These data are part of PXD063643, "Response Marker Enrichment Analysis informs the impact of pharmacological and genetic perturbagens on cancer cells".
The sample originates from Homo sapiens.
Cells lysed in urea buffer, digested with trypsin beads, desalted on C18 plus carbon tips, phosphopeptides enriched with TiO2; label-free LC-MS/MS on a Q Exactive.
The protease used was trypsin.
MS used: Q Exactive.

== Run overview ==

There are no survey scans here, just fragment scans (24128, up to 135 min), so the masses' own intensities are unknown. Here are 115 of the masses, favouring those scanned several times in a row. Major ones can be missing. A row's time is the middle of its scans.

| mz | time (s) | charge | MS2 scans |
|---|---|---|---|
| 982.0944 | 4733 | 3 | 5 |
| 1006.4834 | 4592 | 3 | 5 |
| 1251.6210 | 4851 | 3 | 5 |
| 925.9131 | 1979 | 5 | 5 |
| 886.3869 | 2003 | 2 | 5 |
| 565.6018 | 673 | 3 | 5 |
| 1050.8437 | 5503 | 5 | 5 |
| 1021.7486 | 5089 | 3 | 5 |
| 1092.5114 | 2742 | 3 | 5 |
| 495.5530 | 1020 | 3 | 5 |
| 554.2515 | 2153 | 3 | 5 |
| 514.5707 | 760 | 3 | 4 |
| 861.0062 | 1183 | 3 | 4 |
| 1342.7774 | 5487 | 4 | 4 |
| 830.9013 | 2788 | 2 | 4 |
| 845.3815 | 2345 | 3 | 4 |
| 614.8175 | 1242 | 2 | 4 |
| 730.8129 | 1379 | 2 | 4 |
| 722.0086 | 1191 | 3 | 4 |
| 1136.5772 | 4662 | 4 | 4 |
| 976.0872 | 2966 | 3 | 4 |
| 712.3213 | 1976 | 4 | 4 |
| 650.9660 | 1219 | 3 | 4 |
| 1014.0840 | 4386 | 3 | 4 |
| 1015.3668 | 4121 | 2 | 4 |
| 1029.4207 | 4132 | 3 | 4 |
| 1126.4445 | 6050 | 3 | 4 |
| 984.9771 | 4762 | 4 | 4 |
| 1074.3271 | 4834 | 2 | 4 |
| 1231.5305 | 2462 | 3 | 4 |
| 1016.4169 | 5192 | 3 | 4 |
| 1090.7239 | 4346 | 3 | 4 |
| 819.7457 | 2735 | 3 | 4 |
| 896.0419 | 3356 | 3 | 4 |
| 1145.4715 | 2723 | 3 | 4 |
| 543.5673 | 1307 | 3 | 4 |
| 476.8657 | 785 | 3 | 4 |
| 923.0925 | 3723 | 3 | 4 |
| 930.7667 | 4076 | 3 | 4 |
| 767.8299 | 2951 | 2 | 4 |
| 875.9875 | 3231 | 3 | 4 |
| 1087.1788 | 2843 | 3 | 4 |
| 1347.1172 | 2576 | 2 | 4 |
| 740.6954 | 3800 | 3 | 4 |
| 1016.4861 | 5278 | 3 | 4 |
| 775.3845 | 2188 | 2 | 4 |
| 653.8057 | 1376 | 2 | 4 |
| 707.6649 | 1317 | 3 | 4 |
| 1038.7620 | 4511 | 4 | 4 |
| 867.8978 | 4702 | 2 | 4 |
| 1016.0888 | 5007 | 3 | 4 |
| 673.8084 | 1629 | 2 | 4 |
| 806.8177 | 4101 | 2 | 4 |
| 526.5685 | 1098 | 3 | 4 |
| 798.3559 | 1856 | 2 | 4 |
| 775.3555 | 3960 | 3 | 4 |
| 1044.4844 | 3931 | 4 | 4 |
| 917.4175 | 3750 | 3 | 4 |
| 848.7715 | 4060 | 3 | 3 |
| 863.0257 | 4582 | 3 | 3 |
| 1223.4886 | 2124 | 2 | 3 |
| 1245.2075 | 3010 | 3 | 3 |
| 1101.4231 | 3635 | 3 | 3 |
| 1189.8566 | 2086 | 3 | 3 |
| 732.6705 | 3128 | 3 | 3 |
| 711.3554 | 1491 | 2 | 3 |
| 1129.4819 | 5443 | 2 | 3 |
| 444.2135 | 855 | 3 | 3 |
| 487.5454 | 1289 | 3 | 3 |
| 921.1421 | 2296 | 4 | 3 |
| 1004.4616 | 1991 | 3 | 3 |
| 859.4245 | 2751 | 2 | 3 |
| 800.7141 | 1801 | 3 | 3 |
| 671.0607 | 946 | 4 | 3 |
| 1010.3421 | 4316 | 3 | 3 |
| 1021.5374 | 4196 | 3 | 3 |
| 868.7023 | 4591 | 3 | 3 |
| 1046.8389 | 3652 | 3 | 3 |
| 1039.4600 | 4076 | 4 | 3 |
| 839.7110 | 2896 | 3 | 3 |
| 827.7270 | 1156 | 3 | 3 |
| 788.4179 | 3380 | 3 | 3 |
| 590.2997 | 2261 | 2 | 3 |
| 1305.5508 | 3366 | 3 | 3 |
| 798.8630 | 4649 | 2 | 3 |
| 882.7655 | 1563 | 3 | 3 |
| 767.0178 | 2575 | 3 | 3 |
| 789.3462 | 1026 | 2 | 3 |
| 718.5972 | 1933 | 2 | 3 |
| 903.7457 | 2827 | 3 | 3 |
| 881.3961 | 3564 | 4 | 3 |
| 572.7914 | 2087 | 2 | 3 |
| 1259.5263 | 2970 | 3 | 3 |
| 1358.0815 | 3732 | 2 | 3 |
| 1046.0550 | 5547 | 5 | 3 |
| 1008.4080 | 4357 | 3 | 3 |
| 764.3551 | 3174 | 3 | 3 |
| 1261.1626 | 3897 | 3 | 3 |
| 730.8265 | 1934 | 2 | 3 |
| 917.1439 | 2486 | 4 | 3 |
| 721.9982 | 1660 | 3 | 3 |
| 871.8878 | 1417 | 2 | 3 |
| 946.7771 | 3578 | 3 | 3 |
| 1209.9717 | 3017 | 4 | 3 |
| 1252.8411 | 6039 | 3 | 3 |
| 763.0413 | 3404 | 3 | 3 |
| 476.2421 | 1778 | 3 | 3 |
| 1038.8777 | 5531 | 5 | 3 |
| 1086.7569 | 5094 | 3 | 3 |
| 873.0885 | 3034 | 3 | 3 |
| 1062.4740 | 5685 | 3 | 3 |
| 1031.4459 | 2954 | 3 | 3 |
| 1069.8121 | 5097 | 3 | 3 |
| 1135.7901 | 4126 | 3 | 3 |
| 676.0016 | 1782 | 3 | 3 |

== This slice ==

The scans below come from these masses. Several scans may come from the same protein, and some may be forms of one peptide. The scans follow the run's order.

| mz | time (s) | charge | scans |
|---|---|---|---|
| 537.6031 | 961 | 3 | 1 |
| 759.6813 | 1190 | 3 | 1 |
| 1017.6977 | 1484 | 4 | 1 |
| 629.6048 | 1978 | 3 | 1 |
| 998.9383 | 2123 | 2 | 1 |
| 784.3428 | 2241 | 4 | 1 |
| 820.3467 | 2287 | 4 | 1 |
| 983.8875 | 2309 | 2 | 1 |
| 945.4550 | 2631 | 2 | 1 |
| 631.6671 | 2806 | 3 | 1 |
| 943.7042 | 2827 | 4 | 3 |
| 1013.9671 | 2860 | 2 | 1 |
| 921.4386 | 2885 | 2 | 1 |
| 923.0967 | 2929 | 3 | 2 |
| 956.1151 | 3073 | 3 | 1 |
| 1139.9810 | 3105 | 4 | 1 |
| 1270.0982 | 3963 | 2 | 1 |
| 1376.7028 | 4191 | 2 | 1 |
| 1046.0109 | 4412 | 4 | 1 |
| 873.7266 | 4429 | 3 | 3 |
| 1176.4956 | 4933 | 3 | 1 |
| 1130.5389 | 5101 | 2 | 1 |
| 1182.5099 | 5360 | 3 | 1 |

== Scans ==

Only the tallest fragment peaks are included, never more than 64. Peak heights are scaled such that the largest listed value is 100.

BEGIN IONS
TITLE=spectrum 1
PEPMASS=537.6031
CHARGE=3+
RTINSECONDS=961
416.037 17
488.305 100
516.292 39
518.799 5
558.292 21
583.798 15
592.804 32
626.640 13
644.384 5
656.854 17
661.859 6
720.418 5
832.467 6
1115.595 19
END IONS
Fragment ions: y4 at 516.292, y5 at 644.384, y7 at 832.467, y10 at 1115.595, y10++ at 558.292, y11-H3PO4++ at 592.804, y12-H3PO4++ at 656.854
Rank 1: VTKS[+79.9663]PGETSKPRPF 0.90
Protein: NSFL1 cofactor p47 (NSFL1C, Q9UNZ2)

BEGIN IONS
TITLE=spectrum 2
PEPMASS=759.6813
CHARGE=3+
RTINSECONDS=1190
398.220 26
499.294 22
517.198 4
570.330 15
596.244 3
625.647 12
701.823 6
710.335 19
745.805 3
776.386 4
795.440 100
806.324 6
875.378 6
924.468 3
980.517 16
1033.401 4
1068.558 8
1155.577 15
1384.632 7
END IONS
Fragment ions: y4 at 499.294, y5 at 570.330, y7 at 795.440, y7++ at 398.220, y9 at 980.517, b9-H2O at 1033.401, b9-H2O++ at 517.198
Rank 1: RPS[+79.9663]QEQSASASSGQPQAPLNR with an M+1 precursor 0.90
Protein: FK506-binding protein 15 (FKBP15, Q5T1M5)

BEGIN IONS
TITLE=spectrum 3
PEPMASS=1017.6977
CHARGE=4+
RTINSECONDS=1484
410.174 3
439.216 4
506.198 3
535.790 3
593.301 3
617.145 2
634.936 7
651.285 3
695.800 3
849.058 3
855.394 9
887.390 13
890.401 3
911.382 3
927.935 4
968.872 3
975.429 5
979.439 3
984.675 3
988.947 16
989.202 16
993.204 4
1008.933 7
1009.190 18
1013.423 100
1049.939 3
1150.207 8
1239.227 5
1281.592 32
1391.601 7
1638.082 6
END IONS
Fragment ions: y3 at 439.216, y9++ at 535.790, y10++ at 593.301, y16++ at 927.935, y22+++ at 887.390, b6 at 651.285, y22-H3PO4++ at 1281.592, b4-NH3 at 506.198, b8-NH3++ at 410.174, b14-H2O++ at 695.800, p-H3PO4++++ at 993.204, p-NH3++++ at 1013.423
Rank 1: QQHEGAQGALDSGEPPQC[+57.0215]RS[+79.9663]PEGEQEDRPGLHAYEK 0.55; alternatively something unlisted 0.45
Protein: Lymphocyte-specific protein 1 (LSP1, P33241), if the peptide is right

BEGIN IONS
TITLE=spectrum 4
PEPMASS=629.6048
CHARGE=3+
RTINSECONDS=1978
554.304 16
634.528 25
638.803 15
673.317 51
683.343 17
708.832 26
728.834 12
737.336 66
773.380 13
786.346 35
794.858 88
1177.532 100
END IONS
Fragment ions: y4 at 554.304, y5 at 683.343, y9 at 1177.532, y10++ at 638.803, y11-H3PO4++ at 673.317, y12-H3PO4++ at 708.832, y13-H3PO4++ at 737.336, y14-H3PO4++ at 794.858
Rank 1: SLDGAS[+79.9663]VNENHEIYMK 0.99
Protein: Isoform 2 of Band 4.1-like protein 3 (EPB41L3, Q9Y2J2-2) (or a close relative)

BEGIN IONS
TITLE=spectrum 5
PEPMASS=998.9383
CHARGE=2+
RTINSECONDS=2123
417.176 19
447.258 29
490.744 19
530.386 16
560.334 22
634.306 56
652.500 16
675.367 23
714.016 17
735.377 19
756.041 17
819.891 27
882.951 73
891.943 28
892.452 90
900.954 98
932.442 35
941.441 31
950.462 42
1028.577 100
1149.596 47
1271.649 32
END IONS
Fragment ions: y4 at 447.258, y5 at 560.334, y6 at 675.367, y9 at 1028.577, y12-H3PO4 at 1271.649, y15-H3PO4++ at 819.891, b4-H3PO4 at 417.176
Rank 1: YPSS[+79.9663]ISSS[+79.9663]PQKDLTQAK 0.40; alternatively YPS[+79.9663]SISSS[+79.9663]PQKDLTQAK 0.20; alternatively YPSS[+79.9663]ISS[+79.9663]SPQKDLTQAK 0.05; alternatively YPSS[+79.9663]IS[+79.9663]SSPQKDLTQAK 0.05; alternatively something unlisted 0.30
Protein: Ubiquitin-associated protein 2-like (UBAP2L, Q14157), if the peptide is right

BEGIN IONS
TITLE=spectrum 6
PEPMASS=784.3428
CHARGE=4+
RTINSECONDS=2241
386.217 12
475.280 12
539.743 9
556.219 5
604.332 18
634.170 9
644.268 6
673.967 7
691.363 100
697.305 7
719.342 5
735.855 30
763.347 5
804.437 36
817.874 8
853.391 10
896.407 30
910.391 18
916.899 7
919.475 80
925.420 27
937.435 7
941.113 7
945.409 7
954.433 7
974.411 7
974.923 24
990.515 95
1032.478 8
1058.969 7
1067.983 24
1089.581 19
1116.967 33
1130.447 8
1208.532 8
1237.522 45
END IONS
Fragment ions: y5 at 604.332, y6 at 691.363, y8 at 919.475, y9 at 990.515, y10 at 1089.581, b18-H3PO4++ at 974.411, b21-H3PO4++ at 1116.967
Rank 1: VES[+79.9663]EESGDEEGKKHSS[+79.9663]GIVADLSEQSLK 0.15; alternatively VES[+79.9663]EESGDEEGKKHS[+79.9663]SGIVADLSEQSLK 0.15; alternatively VESEES[+79.9663]GDEEGKKHSS[+79.9663]GIVADLSEQSLK 0.15; alternatively VESEES[+79.9663]GDEEGKKHS[+79.9663]SGIVADLSEQSLK 0.15; alternatively something unlisted 0.40
Protein: Protein phosphatase 1 regulatory subunit 7 (PPP1R7, Q15435), if the peptide is right

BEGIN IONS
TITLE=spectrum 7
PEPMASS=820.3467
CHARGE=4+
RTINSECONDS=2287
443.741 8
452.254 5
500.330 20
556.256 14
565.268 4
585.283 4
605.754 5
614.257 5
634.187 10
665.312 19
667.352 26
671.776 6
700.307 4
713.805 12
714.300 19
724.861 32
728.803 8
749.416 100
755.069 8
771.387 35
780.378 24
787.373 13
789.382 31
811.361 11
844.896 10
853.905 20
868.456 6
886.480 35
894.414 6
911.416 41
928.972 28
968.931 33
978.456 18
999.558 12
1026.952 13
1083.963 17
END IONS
Fragment ions: y4 at 452.254, y7 at 749.416, y8 at 886.480, y8++ at 443.741, y9 at 999.558, y12++ at 667.352, y13++ at 724.861, y14++ at 789.382, y15++ at 853.905, y16++ at 911.416, y17++ at 968.931, y19++ at 1083.963, b11++ at 614.257, y8-H2O at 868.456, y14-H2O++ at 780.378, y15-H2O++ at 844.896, b8-H3PO4 at 771.387, b11-H3PO4++ at 565.268
Rank 1: KKSGVSS[+79.9663]DNEDDDDEEDGNYLHPSLFASK 0.30; alternatively KKSGVS[+79.9663]SDNEDDDDEEDGNYLHPSLFASK 0.30; alternatively KKS[+79.9663]GVSSDNEDDDDEEDGNYLHPSLFASK 0.30
Protein: Splicing factor, suppressor of white-apricot homolog (SFSWAP, Q12872)

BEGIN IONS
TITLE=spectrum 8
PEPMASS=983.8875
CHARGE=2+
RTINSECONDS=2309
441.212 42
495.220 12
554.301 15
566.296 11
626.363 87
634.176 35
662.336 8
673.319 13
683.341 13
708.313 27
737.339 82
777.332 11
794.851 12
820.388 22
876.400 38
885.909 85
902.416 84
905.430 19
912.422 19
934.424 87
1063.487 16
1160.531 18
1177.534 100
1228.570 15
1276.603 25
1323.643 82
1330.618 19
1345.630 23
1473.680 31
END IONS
Relative to scan 4, the neutral mass is about 79.97 Da heavier. Shared peaks include that scan's y4, y5 and y9.
Fragment ions: y3 at 441.212, y4 at 554.301, y5 at 683.341, y6 at 820.388, y8 at 1063.487, y9 at 1177.534, y10 at 1276.603, y11-H3PO4 at 1345.630, y11-H3PO4++ at 673.319, y13-H3PO4 at 1473.680, y13-H3PO4++ at 737.339, y13-H2O++ at 777.332, y14-H3PO4++ at 794.851
Rank 1: S[+79.9663]LDGAS[+79.9663]VNENHEIYMK 0.99
Protein: Isoform 2 of Band 4.1-like protein 3 (EPB41L3, Q9Y2J2-2) (or a close relative)

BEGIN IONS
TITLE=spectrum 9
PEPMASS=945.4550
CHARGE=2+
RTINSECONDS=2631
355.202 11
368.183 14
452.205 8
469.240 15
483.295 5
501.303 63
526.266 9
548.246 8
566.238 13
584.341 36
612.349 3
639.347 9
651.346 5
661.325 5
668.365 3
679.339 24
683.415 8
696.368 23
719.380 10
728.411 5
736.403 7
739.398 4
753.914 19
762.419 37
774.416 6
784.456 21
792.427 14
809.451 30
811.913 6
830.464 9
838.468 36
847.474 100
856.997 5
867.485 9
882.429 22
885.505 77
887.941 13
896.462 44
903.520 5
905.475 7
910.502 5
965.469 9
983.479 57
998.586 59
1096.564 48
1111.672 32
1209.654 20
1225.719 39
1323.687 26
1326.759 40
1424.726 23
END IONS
Fragment ions: y4 at 501.303, y7 at 882.429, y8 at 983.479, y9 at 1096.564, y10 at 1209.654, y11 at 1323.687, y12 at 1424.726, y4-H2O at 483.295, y5-H3PO4 at 584.341, y6-H3PO4 at 683.415, y7-H3PO4 at 784.456, y8-H3PO4 at 885.505, y8-H2O at 965.469, y9-H3PO4 at 998.586, y10-H3PO4 at 1111.672, y11-H3PO4 at 1225.719, y12-H3PO4 at 1326.759, b5-H3PO4 at 469.240, b7-H3PO4 at 696.368, b8-H3PO4 at 809.451, b9-H3PO4 at 910.502, p-H3PO4++ at 896.462
Rank 1: GIS[+79.9663]QTNLITTVT[+79.9663]PEKK 0.98
Protein: Isoform 2 of Band 4.1-like protein 3 (EPB41L3, Q9Y2J2-2) (or a close relative)

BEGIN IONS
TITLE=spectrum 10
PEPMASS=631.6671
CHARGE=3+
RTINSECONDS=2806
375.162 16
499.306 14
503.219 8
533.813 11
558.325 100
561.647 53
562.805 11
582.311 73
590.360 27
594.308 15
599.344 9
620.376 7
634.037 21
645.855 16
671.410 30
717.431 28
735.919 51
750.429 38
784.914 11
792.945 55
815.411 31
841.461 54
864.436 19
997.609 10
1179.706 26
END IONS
Fragment ions: y5 at 558.325, y6 at 671.410, y9 at 997.609, y9++ at 499.306, y13++ at 784.914, y10-H3PO4++ at 533.813, y11-H3PO4 at 1179.706, y11-H3PO4++ at 590.360, y13-H3PO4++ at 735.919, y14-H3PO4++ at 792.945, y15-H3PO4++ at 841.461, b10-H3PO4++ at 562.805
Rank 1: IPNYQLS[+79.9663]PTKLPSINK 0.99
Protein: Nibrin (NBN, O60934)

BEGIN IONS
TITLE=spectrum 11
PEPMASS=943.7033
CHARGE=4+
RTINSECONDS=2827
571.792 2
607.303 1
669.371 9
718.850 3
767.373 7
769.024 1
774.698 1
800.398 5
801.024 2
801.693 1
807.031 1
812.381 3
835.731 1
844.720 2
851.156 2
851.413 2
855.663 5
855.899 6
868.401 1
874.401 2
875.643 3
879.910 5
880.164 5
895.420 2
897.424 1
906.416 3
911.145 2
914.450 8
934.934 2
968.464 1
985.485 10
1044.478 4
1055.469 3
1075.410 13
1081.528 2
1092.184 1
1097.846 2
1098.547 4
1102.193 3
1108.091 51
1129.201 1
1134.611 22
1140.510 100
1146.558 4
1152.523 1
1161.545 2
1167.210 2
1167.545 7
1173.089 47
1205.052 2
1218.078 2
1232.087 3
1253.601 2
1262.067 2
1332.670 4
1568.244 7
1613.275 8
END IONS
Fragment ions: y7 at 669.371, y8 at 800.398, y9 at 914.450, y10 at 985.485, y13 at 1332.670, y15++ at 767.373, y29++ at 1613.275, y31+++ at 1140.510, y32++++ at 879.910, y9-NH3 at 897.424, y10-NH3 at 968.464, y11-NH3 at 1081.528, b16-H2O++ at 934.934, y32++++ M+1 at 880.164
Rank 1: AAIPPPVYEEQDRPRS[+79.9663]PTGPSNSFLANMGGTVAHK 0.35; alternatively AAIPPPVY[+79.9663]EEQDRPRSPTGPSNSFLANMGGTVAHK 0.10; alternatively AAIPPPVYEEQDRPRSPT[+79.9663]GPSNSFLANMGGTVAHK 0.10; alternatively AAIPPPVYEEQDRPRSPTGPS[+79.9663]NSFLANMGGTVAHK 0.05; alternatively something unlisted 0.40
Protein: Splicing factor 45 (RBM17, Q96I25), if the peptide is right

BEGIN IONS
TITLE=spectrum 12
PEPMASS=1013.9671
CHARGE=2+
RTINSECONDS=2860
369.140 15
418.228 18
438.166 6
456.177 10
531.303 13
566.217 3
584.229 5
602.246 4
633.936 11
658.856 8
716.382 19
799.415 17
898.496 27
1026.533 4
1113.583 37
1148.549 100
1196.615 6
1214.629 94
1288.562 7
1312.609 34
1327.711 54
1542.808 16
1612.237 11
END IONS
Fragment ions: y4 at 531.303, y6 at 716.382, y11 at 1312.609, b5 at 602.246, y7-H3PO4 at 799.415, y8-H3PO4 at 898.496, y9-H3PO4 at 1026.533, y10-H3PO4 at 1113.583, y11-H3PO4 at 1214.629, y12-H3PO4 at 1327.711, y14-H3PO4 at 1542.808, b3-H2O at 369.140, b4-H2O at 456.177, b5-H2O at 584.229
Rank 1: EEQSQITSQVT[+79.9663]GQIGWR 0.98
Protein: AP-2 complex subunit mu (AP2M1, Q96CW1)

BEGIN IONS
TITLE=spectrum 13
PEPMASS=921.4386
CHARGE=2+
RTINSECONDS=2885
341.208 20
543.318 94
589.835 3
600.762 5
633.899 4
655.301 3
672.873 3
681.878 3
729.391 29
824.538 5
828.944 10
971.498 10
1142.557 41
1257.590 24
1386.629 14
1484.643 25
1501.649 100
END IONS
Fragment ions: y5 at 543.318, y6 at 729.391, y8 at 971.498, y10 at 1142.557, y11 at 1257.590, y12 at 1386.629, y13 at 1501.649, y13-NH3 at 1484.643
Rank 1: NLIDEDGNNQWPEGLK 0.90
Protein: Importin-5 (IPO5, O00410)

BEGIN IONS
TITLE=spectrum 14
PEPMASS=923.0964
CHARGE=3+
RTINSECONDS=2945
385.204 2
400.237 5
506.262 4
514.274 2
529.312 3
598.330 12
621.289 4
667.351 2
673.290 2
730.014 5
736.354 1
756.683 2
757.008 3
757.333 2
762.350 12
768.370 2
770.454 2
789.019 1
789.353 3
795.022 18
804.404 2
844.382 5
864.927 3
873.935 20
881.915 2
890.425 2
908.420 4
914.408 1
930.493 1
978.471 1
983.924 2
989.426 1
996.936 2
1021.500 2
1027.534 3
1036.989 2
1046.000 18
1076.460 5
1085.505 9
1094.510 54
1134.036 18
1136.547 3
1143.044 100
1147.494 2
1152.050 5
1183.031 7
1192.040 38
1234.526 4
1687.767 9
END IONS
Fragment ions: y3 at 400.237, y5 at 598.330, y8 at 989.426, y9 at 1076.460, y10 at 1147.494, y11 at 1234.526, y15++ at 881.915, y17++ at 996.936, y21++ at 1192.040, b4 at 385.204, y6-H3PO4 at 667.351, y7-H3PO4 at 804.404, y9-H3PO4 at 978.471, y11-H3PO4 at 1136.547, y12-NH3++ at 673.290, y19-H3PO4++ at 1046.000, y20-H3PO4++ at 1094.510, y21-H3PO4++ at 1143.044, y21-H2O++ at 1183.031, p-H3PO4+++ at 890.425, PPPVD internal at 506.262, PPPVDD internal at 621.289
Rank 1: STPVPPPVDDTWLQSASSHS[+79.9663]PTPQR 0.90; alternatively STPVPPPVDDTWLQSASS[+79.9663]HSPTPQR 0.05
Protein: Dynamin-2 (DNM2, P50570)

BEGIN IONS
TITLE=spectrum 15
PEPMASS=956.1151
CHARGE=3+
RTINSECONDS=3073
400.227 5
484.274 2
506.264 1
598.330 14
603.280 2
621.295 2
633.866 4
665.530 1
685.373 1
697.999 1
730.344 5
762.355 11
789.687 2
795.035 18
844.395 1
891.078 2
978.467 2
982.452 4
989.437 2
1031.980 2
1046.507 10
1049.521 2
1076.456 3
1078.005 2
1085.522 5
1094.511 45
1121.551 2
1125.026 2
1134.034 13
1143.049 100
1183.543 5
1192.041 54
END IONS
Fragment ions: y3 at 400.227, y5 at 598.330, y6 at 685.373, y8 at 989.437, y9 at 1076.456, y21++ at 1192.041, b5 at 484.274, b22++ at 1183.543, y9-H3PO4 at 978.467, y10-H3PO4 at 1049.521, y20-H3PO4++ at 1094.511, y21-H3PO4++ at 1143.049, PPPVD internal at 506.264
Rank 1: VSTPVPPPVDDTWLQSASS[+79.9663]HSPTPQR 0.45; alternatively VSTPVPPPVDDTWLQSASSHS[+79.9663]PTPQR 0.25; alternatively VSTPVPPPVDDTWLQSAS[+79.9663]SHSPTPQR 0.20
Protein: Dynamin-2 (DNM2, P50570)

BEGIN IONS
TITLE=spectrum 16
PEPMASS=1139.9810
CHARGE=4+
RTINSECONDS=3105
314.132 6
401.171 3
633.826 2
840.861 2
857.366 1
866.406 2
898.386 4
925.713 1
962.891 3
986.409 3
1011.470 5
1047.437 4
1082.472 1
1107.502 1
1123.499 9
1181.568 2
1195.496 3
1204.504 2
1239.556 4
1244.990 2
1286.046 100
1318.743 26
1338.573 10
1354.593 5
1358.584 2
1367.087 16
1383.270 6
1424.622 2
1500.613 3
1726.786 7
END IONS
Fragment ions: y6 at 857.366, y7 at 986.409, y13++ at 840.861, y14++ at 898.386, y15++ at 962.891, b3 at 314.132, b4 at 401.171, b14 at 1500.613, b16 at 1726.786, y9-H2O at 1204.504, y22-H3PO4++ at 1338.573, y23-H3PO4++ at 1367.087, b21-NH3++ at 1082.472
Rank 1: [+42.0106]-AEASSDPGAEEREELLGPTAQWS[+79.9663]VEDEEEAVHEQC[+57.0215]QHER 0.55; alternatively [+42.0106]-AEASSDPGAEEREELLGPT[+79.9663]AQWSVEDEEEAVHEQC[+57.0215]QHER 0.35
Protein: Lymphocyte-specific protein 1 (LSP1, P33241)

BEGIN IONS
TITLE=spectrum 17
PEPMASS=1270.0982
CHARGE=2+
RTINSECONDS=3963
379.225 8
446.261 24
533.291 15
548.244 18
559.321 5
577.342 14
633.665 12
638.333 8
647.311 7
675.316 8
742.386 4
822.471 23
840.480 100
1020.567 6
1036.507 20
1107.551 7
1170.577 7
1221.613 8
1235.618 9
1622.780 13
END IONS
Fragment ions: y4 at 446.261, y5 at 533.291, y8 at 840.480, y15 at 1622.780, b6 at 675.316, y8-H2O at 822.471, b6-H3PO4 at 577.342, b11-H2O at 1170.577
Rank 1: TPS[+79.9663]PLVLEGTIEQSS[+79.9663]PPLSPTTK 0.25; alternatively T[+79.9663]PSPLVLEGTIEQSS[+79.9663]PPLSPTTK 0.15; alternatively something unlisted 0.60
Protein: Lymphocyte-specific protein 1 (LSP1, P33241), if the peptide is right

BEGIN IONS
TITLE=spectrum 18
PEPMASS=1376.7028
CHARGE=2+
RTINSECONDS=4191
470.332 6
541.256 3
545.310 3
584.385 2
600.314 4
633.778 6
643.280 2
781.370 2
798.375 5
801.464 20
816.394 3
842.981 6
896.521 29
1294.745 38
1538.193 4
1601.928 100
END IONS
Fragment ions: y4 at 470.332, y5 at 584.385, y8 at 896.521, y12 at 1294.745, y15 at 1601.928, y15++ at 801.464, b5 at 600.314, b7 at 816.394, y16-H3PO4++ at 842.981, b7-H2O at 798.375
Rank 1: TQLWASEPGT[+79.9663]PPLPTSLPSQNPILK 0.85; alternatively something unlisted 0.15
Protein: Serrate RNA effector molecule homolog (SRRT, Q9BXP5)

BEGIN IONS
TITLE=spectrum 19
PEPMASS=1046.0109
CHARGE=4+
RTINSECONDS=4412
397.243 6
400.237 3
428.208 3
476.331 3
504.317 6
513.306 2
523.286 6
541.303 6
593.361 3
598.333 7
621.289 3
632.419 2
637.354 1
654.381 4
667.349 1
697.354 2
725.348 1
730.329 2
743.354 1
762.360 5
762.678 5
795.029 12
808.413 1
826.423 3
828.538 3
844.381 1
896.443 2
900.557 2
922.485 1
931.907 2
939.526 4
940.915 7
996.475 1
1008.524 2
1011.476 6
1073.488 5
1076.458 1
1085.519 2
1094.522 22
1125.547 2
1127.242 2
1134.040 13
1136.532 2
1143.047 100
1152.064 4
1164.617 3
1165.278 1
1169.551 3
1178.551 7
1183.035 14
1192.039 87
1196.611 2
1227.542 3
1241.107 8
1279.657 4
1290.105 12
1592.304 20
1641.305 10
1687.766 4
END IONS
Compared with scan 14, this peptide measures about 1413.75 Da heavier. The peaks in common include scan 14's y3, y5, y9 and y21++.
Fragment ions: y3 at 400.237, y5 at 598.333, y9 at 1076.458, y19+++ at 730.329, y20+++ at 762.678, y21++ at 1192.039, y21+++ at 795.029, y23++ at 1290.105, b4 at 428.208, b5 at 541.303, b6 at 654.381, b8 at 826.423, b9 at 939.526, y6-H3PO4 at 667.349, y11-H3PO4 at 1136.532, y20-H3PO4++ at 1094.522, y21-H3PO4++ at 1143.047, y21-H2O++ at 1183.035, y23-H3PO4++ at 1241.107, b5-H2O at 523.286, b6-NH3 at 637.354, b8-H2O at 808.413, b9-NH3 at 922.485, b10-H2O at 1008.524, b12-H2O at 1196.611, a5 at 513.306, PPPVDD internal at 621.289
Rank 1: EALNIIGDISTSTVSTPVPPPVDDTWLQSASSHS[+79.9663]PTPQR 0.75; alternatively EALNIIGDISTSTVSTPVPPPVDDTWLQSASS[+79.9663]HSPTPQR 0.05; alternatively EALNIIGDISTSTVSTPVPPPVDDTWLQSAS[+79.9663]SHSPTPQR 0.05; alternatively something unlisted 0.15
Protein: Dynamin-2 (DNM2, P50570)

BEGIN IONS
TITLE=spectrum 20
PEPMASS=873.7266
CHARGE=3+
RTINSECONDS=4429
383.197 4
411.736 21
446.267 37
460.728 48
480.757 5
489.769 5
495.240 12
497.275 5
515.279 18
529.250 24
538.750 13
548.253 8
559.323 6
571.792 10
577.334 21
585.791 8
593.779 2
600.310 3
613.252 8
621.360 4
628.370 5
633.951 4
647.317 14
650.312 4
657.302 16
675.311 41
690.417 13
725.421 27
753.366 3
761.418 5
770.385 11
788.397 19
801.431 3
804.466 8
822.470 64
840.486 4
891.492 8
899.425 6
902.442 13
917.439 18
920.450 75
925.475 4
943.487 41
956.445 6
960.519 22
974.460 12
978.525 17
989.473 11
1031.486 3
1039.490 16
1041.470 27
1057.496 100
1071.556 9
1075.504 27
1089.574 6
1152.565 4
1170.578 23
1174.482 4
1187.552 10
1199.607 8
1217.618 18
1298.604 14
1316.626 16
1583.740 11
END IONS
Fragment ions: y8 at 920.450, y8++ at 460.728, y10 at 1174.482, b6 at 675.311, b7 at 788.397, b8 at 917.439, b9 at 974.460, b10 at 1075.504, y5-H3PO4 at 515.279, y6-H3PO4 at 628.370, y7-H3PO4 at 725.421, y8-H3PO4 at 822.470, y8-H2O at 902.442, y8-H3PO4++ at 411.736, y9-H3PO4 at 989.473, y9-H3PO4++ at 495.240, y10-H3PO4++ at 538.750, b6-H3PO4 at 577.334, b6-H2O at 657.302, b7-H3PO4 at 690.417, b7-H2O at 770.385, b8-H2O at 899.425, b9-H2O at 956.445, b10-H2O at 1057.496, b11-H2O at 1170.578, a6 at 647.317
Rank 1: TPS[+79.9663]PLVLEGTIEQSS[+79.9663]PPLS[+79.9663]PTTK 0.75; alternatively T[+79.9663]PSPLVLEGTIEQSS[+79.9663]PPLS[+79.9663]PTTK 0.15; alternatively TPS[+79.9663]PLVLEGTIEQS[+79.9663]SPPLS[+79.9663]PTTK 0.05
Protein: Lymphocyte-specific protein 1 (LSP1, P33241)

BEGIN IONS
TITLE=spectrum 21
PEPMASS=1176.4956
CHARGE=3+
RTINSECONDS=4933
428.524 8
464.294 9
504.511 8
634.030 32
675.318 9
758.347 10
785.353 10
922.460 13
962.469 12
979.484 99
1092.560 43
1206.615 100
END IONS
Fragment ions: y4 at 464.294, y8 at 922.460, y9 at 979.484, y10 at 1092.560, y11 at 1206.615, y9-NH3 at 962.469
Rank 1: LLDTQDMENMS[+79.9663]DDDGWEFVNLGDQQSFGIK 0.40; alternatively LLDT[+79.9663]QDMENMSDDDGWEFVNLGDQQSFGIK 0.20; alternatively something unlisted 0.40
Protein: Importin-5 (IPO5, O00410), if the peptide is right

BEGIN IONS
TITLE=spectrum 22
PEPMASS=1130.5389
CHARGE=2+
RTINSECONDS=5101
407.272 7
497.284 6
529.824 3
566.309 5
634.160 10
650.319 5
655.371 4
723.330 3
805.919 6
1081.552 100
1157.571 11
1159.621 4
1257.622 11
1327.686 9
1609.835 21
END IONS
Fragment ions: y3 at 407.272, y5 at 655.371, y9 at 1157.571, y11 at 1327.686, y14 at 1609.835, b13++ at 723.330, b6-H3PO4 at 650.319, p-H3PO4++ at 1081.552
Rank 1: [+42.0106]-AEQLS[+79.9663]PGKAVDQVC[+57.0215]TFLFK 0.90
Protein: E3 ubiquitin-protein ligase RNF113A (RNF113A, O15541)

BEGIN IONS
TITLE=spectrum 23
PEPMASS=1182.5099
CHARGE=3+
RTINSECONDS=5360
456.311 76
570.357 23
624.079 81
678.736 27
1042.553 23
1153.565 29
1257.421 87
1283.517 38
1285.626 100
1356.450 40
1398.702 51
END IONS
Fragment ions: y4 at 456.311, y5 at 570.357, y9 at 1042.553, y11 at 1285.626, y12 at 1398.702, b15 at 1356.450, y10-NH3 at 1153.565
Rank 1: TGGGGGAS[+79.9663]GSDEDEVSEVESFILDQEDLDNPVLK 0.20; alternatively TGGGGGASGS[+79.9663]DEDEVSEVESFILDQEDLDNPVLK 0.15; alternatively TGGGGGASGSDEDEVSEVES[+79.9663]FILDQEDLDNPVLK 0.10; alternatively TGGGGGASGSDEDEVS[+79.9663]EVESFILDQEDLDNPVLK 0.10; alternatively something unlisted 0.45
Protein: Ankyrin repeat and KH domain-containing protein 1 (ANKHD1, Q8IWZ3), if the peptide is right

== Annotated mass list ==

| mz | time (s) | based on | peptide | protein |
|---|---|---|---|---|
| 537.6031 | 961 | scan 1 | VTKS[+79.9663]PGETSKPRPF | NSFL1C |
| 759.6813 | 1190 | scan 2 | RPS[+79.9663]QEQSASASSGQPQAPLNR with an M+1 precursor | FKBP15 |
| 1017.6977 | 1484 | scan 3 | QQHEGAQGALDSGEPPQC[+57.0215]RS[+79.9663]PEGEQEDRPGLHAYEK (uncertain) | LSP1, if the peptide is right |
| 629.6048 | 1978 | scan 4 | SLDGAS[+79.9663]VNENHEIYMK | EPB41L3 (or a close relative) |
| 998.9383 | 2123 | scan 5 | YPSS[+79.9663]ISSS[+79.9663]PQKDLTQAK (only a guess) | UBAP2L, if the peptide is right |
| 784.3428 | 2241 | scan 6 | VES[+79.9663]EESGDEEGKKHSS[+79.9663]GIVADLSEQSLK (only a guess) | PPP1R7, if the peptide is right |
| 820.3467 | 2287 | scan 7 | KKSGVSS[+79.9663]DNEDDDDEEDGNYLHPSLFASK (site uncertain) | SFSWAP |
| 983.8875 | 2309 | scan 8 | S[+79.9663]LDGAS[+79.9663]VNENHEIYMK | EPB41L3 (or a close relative) |
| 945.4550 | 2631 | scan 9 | GIS[+79.9663]QTNLITTVT[+79.9663]PEKK | EPB41L3 (or a close relative) |
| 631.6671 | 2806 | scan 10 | IPNYQLS[+79.9663]PTKLPSINK | NBN |
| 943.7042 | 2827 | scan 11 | AAIPPPVYEEQDRPRS[+79.9663]PTGPSNSFLANMGGTVAHK (only a guess) | RBM17, if the peptide is right |
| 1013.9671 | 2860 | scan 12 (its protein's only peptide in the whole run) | EEQSQITSQVT[+79.9663]GQIGWR | AP2M1 (rests on one peptide) |
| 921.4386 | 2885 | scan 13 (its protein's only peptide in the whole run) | NLIDEDGNNQWPEGLK | IPO5 (rests on one peptide) |
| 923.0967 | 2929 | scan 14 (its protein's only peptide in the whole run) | STPVPPPVDDTWLQSASSHS[+79.9663]PTPQR (site uncertain) | DNM2 (rests on one peptide) |
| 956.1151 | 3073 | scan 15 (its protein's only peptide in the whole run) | VSTPVPPPVDDTWLQSASS[+79.9663]HSPTPQR (site uncertain) | DNM2 (rests on one peptide) |
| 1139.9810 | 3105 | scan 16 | [+42.0106]-AEASSDPGAEEREELLGPTAQWS[+79.9663]VEDEEEAVHEQC[+57.0215]QHER (site uncertain) | LSP1 |
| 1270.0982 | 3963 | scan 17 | TPS[+79.9663]PLVLEGTIEQSS[+79.9663]PPLSPTTK (only a guess) | LSP1, if the peptide is right |
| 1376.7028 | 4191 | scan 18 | TQLWASEPGT[+79.9663]PPLPTSLPSQNPILK | SRRT |
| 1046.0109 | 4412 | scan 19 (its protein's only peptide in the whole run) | EALNIIGDISTSTVSTPVPPPVDDTWLQSASSHS[+79.9663]PTPQR (site uncertain) | DNM2 (rests on one peptide) |
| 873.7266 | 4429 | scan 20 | TPS[+79.9663]PLVLEGTIEQSS[+79.9663]PPLS[+79.9663]PTTK (site uncertain) | LSP1 |
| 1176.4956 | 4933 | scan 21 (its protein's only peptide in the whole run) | LLDTQDMENMS[+79.9663]DDDGWEFVNLGDQQSFGIK (only a guess) | IPO5, if the peptide is right (rests on one peptide) |
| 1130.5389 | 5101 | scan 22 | [+42.0106]-AEQLS[+79.9663]PGKAVDQVC[+57.0215]TFLFK | RNF113A |
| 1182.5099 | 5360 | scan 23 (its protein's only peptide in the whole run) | TGGGGGAS[+79.9663]GSDEDEVSEVESFILDQEDLDNPVLK (only a guess) | ANKHD1, if the peptide is right (rests on one peptide) |

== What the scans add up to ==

- Scans 4, 8 and 9: 2 peptides of Isoform 2 of Band 4.1-like protein 3 (EPB41L3, Q9Y2J2-2). These scans cover residues 443-458 and 476-491 of its 865 residues. Each could also come from a close relative.
- Scans 14, 15 and 19: 3 peptides of Dynamin-2 (DNM2, P50570). These scans cover residues 731-769 of its 870 residues.
- Scans 16 and 20: 2 peptides of Lymphocyte-specific protein 1 (LSP1, P33241). These scans cover residues 2-40 and 175-197 of its 339 residues. Scans 3 and 17 may belong here too.